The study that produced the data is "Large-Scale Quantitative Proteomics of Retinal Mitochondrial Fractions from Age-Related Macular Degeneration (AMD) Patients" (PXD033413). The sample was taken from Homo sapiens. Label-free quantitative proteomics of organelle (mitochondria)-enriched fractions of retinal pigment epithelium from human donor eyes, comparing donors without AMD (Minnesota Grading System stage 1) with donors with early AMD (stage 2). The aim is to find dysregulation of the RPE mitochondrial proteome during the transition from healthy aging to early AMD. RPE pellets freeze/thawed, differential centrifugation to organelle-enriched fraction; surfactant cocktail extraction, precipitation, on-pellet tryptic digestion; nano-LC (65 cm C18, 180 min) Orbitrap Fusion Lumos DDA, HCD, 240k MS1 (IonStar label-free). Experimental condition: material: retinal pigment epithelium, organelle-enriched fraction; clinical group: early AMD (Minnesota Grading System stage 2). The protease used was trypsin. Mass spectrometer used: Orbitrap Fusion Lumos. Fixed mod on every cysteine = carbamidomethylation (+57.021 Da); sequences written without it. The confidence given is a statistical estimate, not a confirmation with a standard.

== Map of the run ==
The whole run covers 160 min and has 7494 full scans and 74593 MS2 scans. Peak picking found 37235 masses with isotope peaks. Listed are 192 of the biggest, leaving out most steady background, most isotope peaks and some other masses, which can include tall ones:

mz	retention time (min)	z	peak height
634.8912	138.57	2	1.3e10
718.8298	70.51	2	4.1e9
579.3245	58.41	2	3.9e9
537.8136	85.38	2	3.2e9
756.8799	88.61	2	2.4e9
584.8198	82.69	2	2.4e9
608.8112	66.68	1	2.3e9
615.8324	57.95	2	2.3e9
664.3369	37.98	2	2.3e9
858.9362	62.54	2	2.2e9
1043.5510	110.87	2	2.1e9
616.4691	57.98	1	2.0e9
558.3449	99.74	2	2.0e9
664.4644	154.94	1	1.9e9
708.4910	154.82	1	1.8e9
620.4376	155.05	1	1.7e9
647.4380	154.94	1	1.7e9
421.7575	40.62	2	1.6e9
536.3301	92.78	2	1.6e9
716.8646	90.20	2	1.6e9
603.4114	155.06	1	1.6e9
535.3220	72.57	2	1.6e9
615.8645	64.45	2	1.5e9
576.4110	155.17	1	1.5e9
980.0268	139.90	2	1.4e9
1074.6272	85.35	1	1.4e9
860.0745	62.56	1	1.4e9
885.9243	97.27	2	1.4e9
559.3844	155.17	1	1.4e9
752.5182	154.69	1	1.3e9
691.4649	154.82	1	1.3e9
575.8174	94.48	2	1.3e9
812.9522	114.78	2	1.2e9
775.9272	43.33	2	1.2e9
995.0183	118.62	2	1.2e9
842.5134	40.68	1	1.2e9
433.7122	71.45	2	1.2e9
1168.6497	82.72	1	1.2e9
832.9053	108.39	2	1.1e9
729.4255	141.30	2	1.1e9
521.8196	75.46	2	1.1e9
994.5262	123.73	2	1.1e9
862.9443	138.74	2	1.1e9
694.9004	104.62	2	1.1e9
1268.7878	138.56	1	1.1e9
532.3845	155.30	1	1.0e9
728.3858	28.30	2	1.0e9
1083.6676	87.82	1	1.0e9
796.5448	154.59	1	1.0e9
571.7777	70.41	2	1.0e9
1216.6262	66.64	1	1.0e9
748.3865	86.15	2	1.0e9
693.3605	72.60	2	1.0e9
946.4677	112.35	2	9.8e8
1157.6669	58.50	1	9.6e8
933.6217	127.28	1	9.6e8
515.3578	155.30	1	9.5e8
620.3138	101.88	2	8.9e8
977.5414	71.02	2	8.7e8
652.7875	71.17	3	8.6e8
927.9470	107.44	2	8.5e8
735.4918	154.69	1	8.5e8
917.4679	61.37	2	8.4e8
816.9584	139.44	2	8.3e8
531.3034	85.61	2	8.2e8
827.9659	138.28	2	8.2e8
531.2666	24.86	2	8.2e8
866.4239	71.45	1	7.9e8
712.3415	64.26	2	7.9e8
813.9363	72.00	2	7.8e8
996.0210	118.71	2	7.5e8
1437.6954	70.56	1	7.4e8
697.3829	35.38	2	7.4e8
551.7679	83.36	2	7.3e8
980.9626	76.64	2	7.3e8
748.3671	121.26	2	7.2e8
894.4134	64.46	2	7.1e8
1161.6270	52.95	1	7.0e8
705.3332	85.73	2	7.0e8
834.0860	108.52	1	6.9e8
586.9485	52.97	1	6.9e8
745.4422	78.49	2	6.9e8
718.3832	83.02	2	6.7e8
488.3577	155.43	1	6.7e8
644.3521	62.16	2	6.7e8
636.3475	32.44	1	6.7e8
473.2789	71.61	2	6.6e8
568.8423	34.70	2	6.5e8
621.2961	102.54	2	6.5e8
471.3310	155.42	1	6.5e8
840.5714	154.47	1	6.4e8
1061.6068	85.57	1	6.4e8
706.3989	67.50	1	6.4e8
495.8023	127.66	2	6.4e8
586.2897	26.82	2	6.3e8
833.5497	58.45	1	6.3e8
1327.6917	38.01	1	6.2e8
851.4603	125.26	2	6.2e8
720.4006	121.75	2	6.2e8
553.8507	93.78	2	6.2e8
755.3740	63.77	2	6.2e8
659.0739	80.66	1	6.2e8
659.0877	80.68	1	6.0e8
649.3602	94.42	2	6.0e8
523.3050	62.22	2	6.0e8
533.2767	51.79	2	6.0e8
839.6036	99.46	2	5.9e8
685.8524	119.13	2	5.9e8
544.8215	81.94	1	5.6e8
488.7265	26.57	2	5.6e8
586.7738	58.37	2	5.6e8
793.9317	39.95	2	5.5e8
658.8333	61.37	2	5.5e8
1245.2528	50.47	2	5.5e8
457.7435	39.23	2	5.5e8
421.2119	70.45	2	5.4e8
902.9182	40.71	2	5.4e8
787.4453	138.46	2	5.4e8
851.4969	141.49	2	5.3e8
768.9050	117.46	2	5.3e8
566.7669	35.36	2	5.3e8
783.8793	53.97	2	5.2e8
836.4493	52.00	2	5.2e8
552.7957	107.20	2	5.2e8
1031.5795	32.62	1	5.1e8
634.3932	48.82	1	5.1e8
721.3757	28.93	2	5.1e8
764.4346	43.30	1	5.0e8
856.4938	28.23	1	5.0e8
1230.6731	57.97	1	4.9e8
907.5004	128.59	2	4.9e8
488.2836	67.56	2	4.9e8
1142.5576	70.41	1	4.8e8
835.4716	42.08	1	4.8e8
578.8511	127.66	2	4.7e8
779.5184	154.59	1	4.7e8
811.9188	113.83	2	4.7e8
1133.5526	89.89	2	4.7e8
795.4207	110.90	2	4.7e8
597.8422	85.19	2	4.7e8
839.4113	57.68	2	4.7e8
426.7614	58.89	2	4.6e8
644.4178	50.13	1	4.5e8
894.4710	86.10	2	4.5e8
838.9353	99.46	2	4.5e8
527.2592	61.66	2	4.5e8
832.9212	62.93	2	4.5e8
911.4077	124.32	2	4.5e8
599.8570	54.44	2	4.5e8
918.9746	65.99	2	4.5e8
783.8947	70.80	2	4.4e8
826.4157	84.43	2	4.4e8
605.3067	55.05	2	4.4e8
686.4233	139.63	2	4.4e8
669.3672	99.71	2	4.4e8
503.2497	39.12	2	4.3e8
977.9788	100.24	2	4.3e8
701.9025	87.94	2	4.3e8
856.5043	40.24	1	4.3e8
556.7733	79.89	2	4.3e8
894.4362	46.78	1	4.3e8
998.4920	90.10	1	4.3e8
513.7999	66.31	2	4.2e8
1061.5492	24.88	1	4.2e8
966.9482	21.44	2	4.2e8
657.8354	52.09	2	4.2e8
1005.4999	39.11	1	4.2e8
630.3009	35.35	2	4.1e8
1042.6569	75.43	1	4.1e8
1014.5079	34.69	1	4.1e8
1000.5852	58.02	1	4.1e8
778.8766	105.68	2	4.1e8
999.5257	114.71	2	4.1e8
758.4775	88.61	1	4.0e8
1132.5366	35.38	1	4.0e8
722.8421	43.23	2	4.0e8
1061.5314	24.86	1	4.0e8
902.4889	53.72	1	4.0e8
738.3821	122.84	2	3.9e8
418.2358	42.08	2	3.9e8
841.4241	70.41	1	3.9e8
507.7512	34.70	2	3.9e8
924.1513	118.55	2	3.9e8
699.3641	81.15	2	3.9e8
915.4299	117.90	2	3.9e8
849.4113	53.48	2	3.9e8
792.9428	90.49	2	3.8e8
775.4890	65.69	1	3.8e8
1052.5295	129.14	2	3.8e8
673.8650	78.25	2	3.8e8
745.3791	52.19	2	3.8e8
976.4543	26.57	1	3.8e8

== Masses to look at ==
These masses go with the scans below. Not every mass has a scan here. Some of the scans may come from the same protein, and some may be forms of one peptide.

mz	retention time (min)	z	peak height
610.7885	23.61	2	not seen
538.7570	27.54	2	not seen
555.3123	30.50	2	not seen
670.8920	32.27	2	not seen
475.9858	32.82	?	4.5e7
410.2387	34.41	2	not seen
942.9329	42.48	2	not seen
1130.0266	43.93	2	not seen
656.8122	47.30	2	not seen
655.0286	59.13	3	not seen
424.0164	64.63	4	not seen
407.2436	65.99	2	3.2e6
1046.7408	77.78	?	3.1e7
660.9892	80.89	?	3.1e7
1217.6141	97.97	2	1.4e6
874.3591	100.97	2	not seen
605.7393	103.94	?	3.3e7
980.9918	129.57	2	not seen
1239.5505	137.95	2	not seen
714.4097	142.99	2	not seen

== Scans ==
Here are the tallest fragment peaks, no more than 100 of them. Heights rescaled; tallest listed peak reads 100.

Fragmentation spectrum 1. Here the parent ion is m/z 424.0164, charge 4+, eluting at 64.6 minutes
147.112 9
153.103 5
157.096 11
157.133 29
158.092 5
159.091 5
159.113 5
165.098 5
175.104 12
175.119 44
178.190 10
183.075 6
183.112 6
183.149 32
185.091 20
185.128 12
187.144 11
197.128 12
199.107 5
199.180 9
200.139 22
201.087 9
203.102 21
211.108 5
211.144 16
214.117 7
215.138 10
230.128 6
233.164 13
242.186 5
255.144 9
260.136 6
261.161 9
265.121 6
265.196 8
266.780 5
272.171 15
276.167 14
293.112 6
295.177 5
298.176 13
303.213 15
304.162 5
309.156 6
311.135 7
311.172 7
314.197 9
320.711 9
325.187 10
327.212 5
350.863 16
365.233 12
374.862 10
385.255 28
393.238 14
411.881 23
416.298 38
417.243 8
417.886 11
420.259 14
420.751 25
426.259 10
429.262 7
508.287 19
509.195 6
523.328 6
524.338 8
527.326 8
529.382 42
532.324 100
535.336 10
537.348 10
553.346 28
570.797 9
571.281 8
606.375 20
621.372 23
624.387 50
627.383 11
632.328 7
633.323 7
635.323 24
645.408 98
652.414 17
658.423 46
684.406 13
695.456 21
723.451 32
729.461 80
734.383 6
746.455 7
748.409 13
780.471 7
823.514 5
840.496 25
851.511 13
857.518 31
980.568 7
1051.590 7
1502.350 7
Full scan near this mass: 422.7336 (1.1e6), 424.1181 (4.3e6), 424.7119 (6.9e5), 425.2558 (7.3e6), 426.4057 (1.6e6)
First choice: LAVRPLSVQAEILKR
Confidence: moderate
Could also be: LAVRPSLVQAEILKR [very low]
The peaks leave doubt about the order of one residue pair.
Assigned peaks (first sequence): a(2) 157.133, y(1)-NH3 158.092, y(1) 175.119, b(2) 185.128, y(3)-NH3(2+) 200.139, y(4)(2+) 265.196, int PLS 298.176, y(2) 303.213, y(5)-H2O(2+) 320.711, int AVR 327.212, y(6)(2+) 365.233, y(3) 416.298, y(7)-H2O(2+) 420.259, y(7)-NH3(2+) 420.751, y(7)(2+) 429.262, y(14)(3+) 527.326, y(4) 529.382, b(5) 537.348, y(11)(2+) 627.383, y(5) 658.423, y(6) 729.461, y(13)-NH3(2+) 746.455, y(7)-NH3 840.496, y(7) 857.518

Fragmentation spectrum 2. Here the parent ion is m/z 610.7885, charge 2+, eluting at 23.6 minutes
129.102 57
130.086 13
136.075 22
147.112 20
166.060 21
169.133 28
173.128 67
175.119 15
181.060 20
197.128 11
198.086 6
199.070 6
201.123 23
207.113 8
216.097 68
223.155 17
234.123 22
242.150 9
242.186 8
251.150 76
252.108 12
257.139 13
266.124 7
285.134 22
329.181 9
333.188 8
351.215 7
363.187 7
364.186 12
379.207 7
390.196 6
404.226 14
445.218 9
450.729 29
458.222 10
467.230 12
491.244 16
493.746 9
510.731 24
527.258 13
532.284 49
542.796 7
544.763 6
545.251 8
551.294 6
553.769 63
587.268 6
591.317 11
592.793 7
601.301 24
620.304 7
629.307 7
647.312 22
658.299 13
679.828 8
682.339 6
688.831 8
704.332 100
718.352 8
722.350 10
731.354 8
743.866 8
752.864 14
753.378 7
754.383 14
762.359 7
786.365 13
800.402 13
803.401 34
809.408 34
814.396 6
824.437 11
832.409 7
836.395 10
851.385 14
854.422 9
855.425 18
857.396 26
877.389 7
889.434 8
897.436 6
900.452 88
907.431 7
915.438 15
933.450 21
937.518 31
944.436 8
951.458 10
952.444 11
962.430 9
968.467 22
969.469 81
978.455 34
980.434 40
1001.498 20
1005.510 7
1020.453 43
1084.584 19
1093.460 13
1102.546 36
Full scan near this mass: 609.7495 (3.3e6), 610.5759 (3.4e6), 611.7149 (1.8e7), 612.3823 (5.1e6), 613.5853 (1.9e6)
First choice: TVYAQMHNEK
Confidence: very high
Could also be: none close
Assigned peaks: y(1)-H2O 129.102, y(1)-NH3 130.086, immonium Y 136.075, y(1) 147.112, a(2) 173.128, b(2) 201.123, b(3) 364.186, y(3) 390.196, y(8)(2+) 510.731, y(4) 527.258, y(5) 658.299, y(6) 786.365, y(7) 857.396, y(8) 1020.453

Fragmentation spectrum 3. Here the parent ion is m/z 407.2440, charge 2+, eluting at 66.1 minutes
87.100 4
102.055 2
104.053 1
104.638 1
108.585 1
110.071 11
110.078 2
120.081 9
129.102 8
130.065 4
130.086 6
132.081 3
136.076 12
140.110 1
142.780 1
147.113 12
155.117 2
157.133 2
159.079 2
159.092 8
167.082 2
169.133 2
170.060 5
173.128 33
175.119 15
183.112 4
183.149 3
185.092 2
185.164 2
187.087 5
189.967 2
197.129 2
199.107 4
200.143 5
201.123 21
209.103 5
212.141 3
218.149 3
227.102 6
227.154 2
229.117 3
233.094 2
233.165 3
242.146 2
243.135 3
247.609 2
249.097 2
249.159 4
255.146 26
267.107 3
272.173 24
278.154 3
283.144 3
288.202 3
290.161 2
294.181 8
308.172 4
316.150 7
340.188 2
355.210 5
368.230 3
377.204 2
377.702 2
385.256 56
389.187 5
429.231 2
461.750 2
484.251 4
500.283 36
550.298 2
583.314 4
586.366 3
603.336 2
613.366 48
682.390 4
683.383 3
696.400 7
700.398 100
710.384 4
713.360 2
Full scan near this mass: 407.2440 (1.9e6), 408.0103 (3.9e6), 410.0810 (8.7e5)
First choice: ISLDLPR
Confidence: very high
Could also be: none close
Assigned peaks: a(2) 173.128, y(1) 175.119, b(2)-H2O 183.112, b(2) 201.123, int LD 229.117, y(2)-NH3 255.146, y(2) 272.173, int SLD 316.150, y(3)-NH3 368.230, y(3) 385.256, b(4) 429.231, y(4) 500.283, y(5) 613.366, y(6)-H2O 682.390, y(6) 700.398

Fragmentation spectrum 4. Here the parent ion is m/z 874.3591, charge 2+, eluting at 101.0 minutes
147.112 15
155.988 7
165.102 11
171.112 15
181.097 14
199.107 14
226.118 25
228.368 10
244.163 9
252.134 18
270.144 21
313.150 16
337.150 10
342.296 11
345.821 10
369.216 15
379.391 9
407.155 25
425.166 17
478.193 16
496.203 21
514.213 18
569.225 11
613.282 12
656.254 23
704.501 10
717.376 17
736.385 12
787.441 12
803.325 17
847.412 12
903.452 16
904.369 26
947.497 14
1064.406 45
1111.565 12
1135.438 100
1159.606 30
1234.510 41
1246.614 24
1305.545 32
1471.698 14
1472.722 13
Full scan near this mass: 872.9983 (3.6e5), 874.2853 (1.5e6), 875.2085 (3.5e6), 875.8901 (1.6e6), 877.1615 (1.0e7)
First choice: EDPTAVACTFSCMMK
Confidence: very high
Could also be: none close
Assigned peaks: y(1) 147.112, int AV 171.112, int PT-H2O 181.097, int PT 199.107, int PTA-H2O 252.134, int PTA 270.144, int PTAV 369.216, b(4)-H2O 425.166, b(5)-H2O 496.203, b(5) 514.213, y(4) 569.225, b(6) 613.282, y(5) 656.254, y(6) 803.325, y(7) 904.369, y(8) 1064.406, y(9) 1135.438, y(10) 1234.510, y(11) 1305.545

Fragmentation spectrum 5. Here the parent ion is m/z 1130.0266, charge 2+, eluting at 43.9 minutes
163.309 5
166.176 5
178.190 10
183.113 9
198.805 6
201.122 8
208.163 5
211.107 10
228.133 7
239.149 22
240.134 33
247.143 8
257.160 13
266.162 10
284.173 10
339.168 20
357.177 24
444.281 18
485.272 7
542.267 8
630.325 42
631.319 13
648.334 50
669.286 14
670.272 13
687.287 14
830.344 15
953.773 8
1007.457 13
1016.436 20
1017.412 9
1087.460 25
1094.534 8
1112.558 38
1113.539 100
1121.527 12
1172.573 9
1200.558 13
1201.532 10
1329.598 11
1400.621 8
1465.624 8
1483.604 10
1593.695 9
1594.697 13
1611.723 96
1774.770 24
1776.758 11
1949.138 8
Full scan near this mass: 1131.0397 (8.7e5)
First choice: EVQKYPNAELAWCQEEHK
Confidence: very high
Could also be: none close
Assigned peaks: a(2) 201.122, b(2)-H2O 211.107, int VQ 228.133, int QK 257.160, y(2)-H2O 266.162, y(2) 284.173, b(3)-H2O 339.168, b(3) 357.177, b(4) 485.272, y(4) 542.267, b(5)-H2O 630.325, b(5)-NH3 631.319, b(5) 648.334, y(6) 830.344, y(16)-NH3(2+) 1007.457, y(7) 1016.436, y(8) 1087.460, prec-NH3(2+) 1121.527, b(10) 1172.573, y(9) 1200.558, y(10) 1329.598, y(11) 1400.621, y(13)-H2O 1593.695, y(13)-NH3 1594.697, y(13) 1611.723, y(14) 1774.770

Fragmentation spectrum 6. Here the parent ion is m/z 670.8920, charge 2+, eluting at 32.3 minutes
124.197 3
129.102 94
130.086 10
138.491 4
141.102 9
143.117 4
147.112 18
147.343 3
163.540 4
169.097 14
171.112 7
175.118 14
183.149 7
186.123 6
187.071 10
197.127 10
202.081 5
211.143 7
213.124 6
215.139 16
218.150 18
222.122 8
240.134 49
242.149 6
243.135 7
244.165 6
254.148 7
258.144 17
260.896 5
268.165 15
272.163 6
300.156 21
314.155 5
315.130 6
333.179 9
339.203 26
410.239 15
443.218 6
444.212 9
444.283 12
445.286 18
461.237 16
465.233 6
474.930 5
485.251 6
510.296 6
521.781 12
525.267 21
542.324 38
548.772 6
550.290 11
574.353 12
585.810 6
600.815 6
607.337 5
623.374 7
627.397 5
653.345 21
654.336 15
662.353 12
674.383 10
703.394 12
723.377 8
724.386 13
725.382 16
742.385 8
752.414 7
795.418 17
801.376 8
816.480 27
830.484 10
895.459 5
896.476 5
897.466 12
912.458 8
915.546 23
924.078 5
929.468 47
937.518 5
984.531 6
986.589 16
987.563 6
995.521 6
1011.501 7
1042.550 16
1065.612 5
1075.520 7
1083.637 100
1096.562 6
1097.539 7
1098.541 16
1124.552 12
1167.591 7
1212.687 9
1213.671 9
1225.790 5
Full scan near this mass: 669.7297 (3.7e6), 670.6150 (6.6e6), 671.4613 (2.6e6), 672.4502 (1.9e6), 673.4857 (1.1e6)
First choice: KEPAVLELEGKK
Confidence: very high
Could also be: none close
Assigned peaks: y(1)-H2O 129.102, y(1)-NH3 130.086, y(1) 147.112, b(2)-H2O 240.134, b(2) 258.144, int PAV 268.165, int LEG 300.156, y(10)(2+) 542.324, y(5) 574.353, int PAVLEL 623.374, y(6) 703.394, y(7) 816.480, y(8) 915.546, y(9) 986.589, y(10) 1083.637, y(11) 1212.687

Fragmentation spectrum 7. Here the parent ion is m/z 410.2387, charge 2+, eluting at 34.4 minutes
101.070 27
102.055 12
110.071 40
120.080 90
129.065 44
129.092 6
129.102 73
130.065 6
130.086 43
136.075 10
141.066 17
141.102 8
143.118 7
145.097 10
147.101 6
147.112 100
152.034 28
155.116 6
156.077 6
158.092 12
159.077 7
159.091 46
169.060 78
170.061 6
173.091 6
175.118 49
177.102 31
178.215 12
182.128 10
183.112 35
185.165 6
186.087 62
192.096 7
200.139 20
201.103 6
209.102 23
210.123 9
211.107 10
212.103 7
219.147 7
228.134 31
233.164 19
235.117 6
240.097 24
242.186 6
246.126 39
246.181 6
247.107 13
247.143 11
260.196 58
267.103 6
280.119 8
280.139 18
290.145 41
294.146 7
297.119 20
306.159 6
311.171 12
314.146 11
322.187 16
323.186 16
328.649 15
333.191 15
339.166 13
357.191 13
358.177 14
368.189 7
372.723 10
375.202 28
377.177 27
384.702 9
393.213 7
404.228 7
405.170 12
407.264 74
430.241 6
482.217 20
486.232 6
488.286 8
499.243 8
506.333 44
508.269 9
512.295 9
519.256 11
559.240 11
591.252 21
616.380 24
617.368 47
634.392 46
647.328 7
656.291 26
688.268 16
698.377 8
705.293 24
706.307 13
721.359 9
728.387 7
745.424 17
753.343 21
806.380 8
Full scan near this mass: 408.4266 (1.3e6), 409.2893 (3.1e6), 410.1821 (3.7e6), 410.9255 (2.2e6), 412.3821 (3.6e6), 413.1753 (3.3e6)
First choice: GQQVFLK
Confidence: very high
Could also be: none close
Assigned peaks: immonium Q 101.070, immonium F 120.080, y(1)-H2O 129.102, y(1)-NH3 130.086, y(1) 147.112, a(2) 158.092, b(2)-NH3 169.060, b(2) 186.087, y(2)-H2O 242.186, y(2) 260.196, b(3)-NH3 297.119, b(3) 314.146, int QVF 375.202, y(3) 407.264, int QVFL 488.286, y(4) 506.333, y(5)-NH3 617.368, y(5) 634.392, y(6)-NH3 745.424

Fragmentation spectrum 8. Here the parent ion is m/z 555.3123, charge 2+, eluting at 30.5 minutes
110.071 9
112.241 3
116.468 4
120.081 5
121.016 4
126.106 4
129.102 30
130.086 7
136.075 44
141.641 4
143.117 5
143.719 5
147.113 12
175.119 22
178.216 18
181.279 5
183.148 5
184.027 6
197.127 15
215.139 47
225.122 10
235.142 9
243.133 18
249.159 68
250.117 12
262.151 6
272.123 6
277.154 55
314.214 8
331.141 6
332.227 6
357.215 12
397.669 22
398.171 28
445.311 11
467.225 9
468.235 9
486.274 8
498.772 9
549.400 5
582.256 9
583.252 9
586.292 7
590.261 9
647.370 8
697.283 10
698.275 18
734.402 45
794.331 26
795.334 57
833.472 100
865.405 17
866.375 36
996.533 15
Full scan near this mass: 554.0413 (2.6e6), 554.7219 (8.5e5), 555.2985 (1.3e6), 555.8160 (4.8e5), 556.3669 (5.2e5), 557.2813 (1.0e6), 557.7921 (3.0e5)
First choice: LYVSSDLGKK
Confidence: very high
Could also be: none close
Assigned peaks: y(1)-H2O 129.102, y(1)-NH3 130.086, immonium Y 136.075, y(1) 147.113, a(2) 249.159, b(2) 277.154, y(3) 332.227, y(4) 445.311, y(9)(2+) 498.772, y(6) 647.370, y(7) 734.402, y(8) 833.472, y(9) 996.533

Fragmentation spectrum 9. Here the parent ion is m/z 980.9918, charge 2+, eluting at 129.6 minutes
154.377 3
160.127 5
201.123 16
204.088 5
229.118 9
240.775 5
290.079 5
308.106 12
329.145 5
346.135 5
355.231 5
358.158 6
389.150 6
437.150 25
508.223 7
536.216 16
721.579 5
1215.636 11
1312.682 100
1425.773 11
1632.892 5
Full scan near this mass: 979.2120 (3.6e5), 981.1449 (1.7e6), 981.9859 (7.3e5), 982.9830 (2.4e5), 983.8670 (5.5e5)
First choice: FCEVIPGLNDTAENLLR
Confidence: high
Could also be: none close
Assigned peaks: int EV-CO 201.123, int EV 229.118, int CE 290.079, b(2) 308.106, int CEV 389.150, b(3) 437.150, a(4) 508.223, b(4) 536.216, y(11) 1215.636, y(12) 1312.682, y(13) 1425.773

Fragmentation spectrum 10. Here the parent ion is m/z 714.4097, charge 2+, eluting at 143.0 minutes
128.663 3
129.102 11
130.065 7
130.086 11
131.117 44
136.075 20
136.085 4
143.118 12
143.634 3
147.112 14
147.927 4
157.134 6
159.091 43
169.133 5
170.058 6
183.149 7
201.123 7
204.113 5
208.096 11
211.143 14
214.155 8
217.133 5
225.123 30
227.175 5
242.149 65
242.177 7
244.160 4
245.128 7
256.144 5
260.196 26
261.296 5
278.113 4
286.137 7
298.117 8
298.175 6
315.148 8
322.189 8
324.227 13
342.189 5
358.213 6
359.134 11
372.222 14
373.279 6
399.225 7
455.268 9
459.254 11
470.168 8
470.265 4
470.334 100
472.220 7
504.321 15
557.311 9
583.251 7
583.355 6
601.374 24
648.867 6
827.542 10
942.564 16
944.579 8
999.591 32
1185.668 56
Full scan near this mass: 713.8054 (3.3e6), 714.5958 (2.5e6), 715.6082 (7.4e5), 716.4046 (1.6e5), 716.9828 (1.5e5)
First choice: no peptide assigned

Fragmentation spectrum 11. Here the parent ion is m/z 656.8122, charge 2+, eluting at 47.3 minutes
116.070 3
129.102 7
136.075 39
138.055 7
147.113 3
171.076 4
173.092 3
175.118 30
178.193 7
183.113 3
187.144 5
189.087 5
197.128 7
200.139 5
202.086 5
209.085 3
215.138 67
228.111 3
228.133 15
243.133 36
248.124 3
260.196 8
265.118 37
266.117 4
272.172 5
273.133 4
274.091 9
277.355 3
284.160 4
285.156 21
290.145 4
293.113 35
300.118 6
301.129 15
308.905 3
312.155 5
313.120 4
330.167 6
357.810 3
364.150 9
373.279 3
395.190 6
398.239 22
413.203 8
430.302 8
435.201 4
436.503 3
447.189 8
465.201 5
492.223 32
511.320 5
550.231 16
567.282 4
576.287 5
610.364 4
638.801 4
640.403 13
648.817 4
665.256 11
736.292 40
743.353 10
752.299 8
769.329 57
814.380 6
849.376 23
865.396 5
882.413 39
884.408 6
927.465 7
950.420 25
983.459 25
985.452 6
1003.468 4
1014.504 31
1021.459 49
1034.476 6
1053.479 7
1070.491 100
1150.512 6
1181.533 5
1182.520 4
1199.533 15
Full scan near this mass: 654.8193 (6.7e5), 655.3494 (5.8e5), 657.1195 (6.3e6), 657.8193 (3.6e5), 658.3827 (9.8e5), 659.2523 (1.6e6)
First choice: LESTLNYGMER
Confidence: very high
Could also be: none close
Assigned peaks: immonium Y 136.075, int ST-H2O 171.076, y(1) 175.118, int ST 189.087, int LN-CO 200.139, a(2) 215.138, int LN 228.133, b(2) 243.133, b(3)-H2O 312.155, b(3) 330.167, b(4)-H2O 413.203, y(3) 435.201, y(4) 492.223, y(6)-NH3 752.299, y(6) 769.329, y(7) 882.413, y(8) 983.459, y(9) 1070.491, y(10)-H2O 1181.533, y(10) 1199.533
Likely interfering peptide: YEATIADMEDR/2 at m/z 657.29, with y(2) 290.145, b(2) 293.113, b(3) 364.150, y(4) 550.231, y(5) 665.256, y(6) 736.292, y(7) 849.376, y(8) 950.420, y(9) 1021.459

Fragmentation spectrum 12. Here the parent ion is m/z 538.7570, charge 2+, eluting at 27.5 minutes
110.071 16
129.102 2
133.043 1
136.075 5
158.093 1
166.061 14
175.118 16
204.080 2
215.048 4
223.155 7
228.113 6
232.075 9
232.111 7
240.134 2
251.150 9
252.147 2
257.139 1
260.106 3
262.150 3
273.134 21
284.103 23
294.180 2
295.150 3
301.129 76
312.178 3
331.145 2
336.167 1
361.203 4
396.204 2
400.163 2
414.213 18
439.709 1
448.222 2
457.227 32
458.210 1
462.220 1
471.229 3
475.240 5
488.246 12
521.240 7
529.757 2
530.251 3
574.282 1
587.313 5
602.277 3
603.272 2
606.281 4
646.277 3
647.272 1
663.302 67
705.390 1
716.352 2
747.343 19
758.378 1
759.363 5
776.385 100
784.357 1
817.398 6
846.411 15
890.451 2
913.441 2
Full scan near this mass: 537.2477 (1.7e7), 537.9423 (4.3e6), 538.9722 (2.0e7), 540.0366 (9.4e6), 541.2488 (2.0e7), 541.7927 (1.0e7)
First choice: YHLGMYHR
Confidence: very high
Could also be: none close
Assigned peaks: immonium H 110.071, immonium Y 136.075, y(1)-NH3 158.093, y(1) 175.118, int HL-CO 223.155, int HL 251.150, a(2) 273.134, y(2)-NH3 295.150, b(2) 301.129, y(2) 312.178, b(3)-H2O 396.204, b(3) 414.213, y(7)(2+) 457.227, y(3)-NH3 458.210, b(4) 471.229, y(3) 475.240, prec-H2O(2+) 529.757, a(5) 574.282, b(5) 602.277, y(4) 606.281, y(5)-NH3 646.277, y(5) 663.302, y(6)-NH3 759.363, y(6) 776.385, y(7) 913.441

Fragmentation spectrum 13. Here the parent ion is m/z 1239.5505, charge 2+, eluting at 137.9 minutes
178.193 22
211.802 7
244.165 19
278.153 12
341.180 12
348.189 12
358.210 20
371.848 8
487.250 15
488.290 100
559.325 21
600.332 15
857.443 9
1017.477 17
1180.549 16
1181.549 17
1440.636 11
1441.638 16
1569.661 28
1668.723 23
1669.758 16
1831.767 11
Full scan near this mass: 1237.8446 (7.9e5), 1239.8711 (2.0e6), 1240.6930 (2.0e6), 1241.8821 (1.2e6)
First choice: LSGTSSNYVEEMYCAWLENPK
Confidence: very high
Could also be: none close
Assigned peaks: y(2) 244.165, b(4)-H2O 341.180, y(3) 358.210, y(4) 487.250, y(5) 600.332, y(7) 857.443, y(8) 1017.477, y(9) 1180.549, y(9) 13C 1181.549, y(11) 1440.636, y(11) 13C 1441.638, y(12) 1569.661, y(13) 1668.723, y(14) 1831.767

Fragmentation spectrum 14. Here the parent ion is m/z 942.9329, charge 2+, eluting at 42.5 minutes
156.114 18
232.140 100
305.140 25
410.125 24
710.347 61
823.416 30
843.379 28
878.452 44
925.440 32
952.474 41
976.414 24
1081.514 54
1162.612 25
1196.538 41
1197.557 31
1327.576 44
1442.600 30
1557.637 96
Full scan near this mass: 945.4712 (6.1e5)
First choice: AKKDDMDEEISIYDGR
Confidence: very high
Could also be: none close
Assigned peaks: y(2) 232.140, y(6) 710.347, y(7) 823.416, y(14)(2+) 843.379, y(8) 952.474, y(9) 1081.514, y(10) 1196.538, y(11) 1327.576, y(12) 1442.600, y(13) 1557.637

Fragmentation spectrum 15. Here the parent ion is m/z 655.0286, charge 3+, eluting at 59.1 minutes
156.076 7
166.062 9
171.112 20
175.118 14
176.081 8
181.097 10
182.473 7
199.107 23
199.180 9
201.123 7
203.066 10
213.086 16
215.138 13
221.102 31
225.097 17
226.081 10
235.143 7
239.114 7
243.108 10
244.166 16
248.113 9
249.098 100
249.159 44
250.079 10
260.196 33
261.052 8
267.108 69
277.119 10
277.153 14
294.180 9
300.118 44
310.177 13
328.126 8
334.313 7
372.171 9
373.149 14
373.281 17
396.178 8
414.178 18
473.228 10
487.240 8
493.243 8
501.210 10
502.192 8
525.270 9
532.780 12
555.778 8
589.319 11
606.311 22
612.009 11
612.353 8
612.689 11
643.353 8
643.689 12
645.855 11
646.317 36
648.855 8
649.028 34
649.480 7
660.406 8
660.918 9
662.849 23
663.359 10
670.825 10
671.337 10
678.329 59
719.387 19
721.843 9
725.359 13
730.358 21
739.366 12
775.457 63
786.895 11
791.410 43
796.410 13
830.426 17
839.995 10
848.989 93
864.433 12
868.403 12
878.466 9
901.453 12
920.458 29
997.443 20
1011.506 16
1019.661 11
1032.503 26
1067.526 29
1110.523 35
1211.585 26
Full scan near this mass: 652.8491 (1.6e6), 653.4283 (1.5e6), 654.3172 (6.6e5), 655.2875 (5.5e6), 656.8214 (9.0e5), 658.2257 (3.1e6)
First choice: EHFTEGSRPVLSHLLLK
Confidence: very high
Could also be: none close
Assigned peaks: a(2) 239.114, b(2)-H2O 249.098, y(2) 260.196, b(2) 267.108, y(3) 373.281, b(3) 414.178, prec-H2O(3+) 649.028, y(12)(2+) 660.406, b(12)(2+) 670.825, b(13)-H2O(2+) 730.358, b(13)(2+) 739.366, y(14)(2+) 775.457, b(14)-H2O(2+) 786.895, y(15)(2+) 848.989, y(9) 1019.661
Likely interfering peptide: QNFEIGNNFAR/2 at m/z 655.32, with y(1) 175.118, b(2) 243.108, y(6) 678.329, y(7) 791.410, y(8) 920.458, y(9) 1067.526

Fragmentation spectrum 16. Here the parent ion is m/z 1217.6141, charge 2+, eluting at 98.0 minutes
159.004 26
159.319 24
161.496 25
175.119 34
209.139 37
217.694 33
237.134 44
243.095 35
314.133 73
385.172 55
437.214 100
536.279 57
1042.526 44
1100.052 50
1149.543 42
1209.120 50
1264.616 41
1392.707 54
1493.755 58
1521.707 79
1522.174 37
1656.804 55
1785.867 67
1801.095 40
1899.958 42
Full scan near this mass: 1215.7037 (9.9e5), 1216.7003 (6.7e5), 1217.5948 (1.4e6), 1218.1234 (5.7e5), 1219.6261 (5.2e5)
First choice: HVAEVLEYTKDEQLESLFQR
Confidence: high
Could also be: none close
Assigned peaks: y(1) 175.119, a(2) 209.139, b(2) 237.134, b(4) 437.214, b(5) 536.279, b(9) 1042.526, y(10) 1264.616, y(11) 1392.707, y(12) 1493.755, y(13) 1656.804, y(14) 1785.867

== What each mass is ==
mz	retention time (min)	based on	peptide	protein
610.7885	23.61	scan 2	TVYAQMHNEK	SORCS2
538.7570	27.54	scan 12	YHLGMYHR	OGDH
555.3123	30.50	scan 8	LYVSSDLGKK	SORCS2
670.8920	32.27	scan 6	KEPAVLELEGKK	CAP1
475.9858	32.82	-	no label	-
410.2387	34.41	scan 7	GQQVFLK	ACO1 (or a close relative)
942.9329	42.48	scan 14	AKKDDMDEEISIYDGR	CLGN
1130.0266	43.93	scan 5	EVQKYPNAELAWCQEEHK	OGDH
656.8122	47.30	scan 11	LESTLNYGMER	COPB2
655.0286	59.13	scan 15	EHFTEGSRPVLSHLLLK	UGT3A2
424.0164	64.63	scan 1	LAVRPLSVQAEILKR (uncertain)	PTPN13, if the peptide is right
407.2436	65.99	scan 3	ISLDLPR	PTPN13 (or a close relative)
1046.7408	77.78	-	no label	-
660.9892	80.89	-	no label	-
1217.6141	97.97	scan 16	HVAEVLEYTKDEQLESLFQR	EIF2S1
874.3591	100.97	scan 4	EDPTAVACTFSCMMK	COPG1
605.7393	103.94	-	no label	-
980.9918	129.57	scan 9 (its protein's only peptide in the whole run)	FCEVIPGLNDTAENLLR	ISYNA1 (rests on one peptide)
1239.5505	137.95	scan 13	LSGTSSNYVEEMYCAWLENPK	OGDH
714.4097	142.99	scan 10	no label	-

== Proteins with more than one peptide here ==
- Scans 2 and 8: 2 peptides of VPS10 domain-containing receptor SorCS2 (SORCS2, Q96PQ0). These scans cover residues 272-281 and 1110-1119 of its 1159 residues.
- Scans 5, 12 and 13: 3 peptides of 2-oxoglutarate dehydrogenase complex component E1 (OGDH, Q02218). These scans cover residues 50-70, 349-356 and 944-961 of its 1023 residues.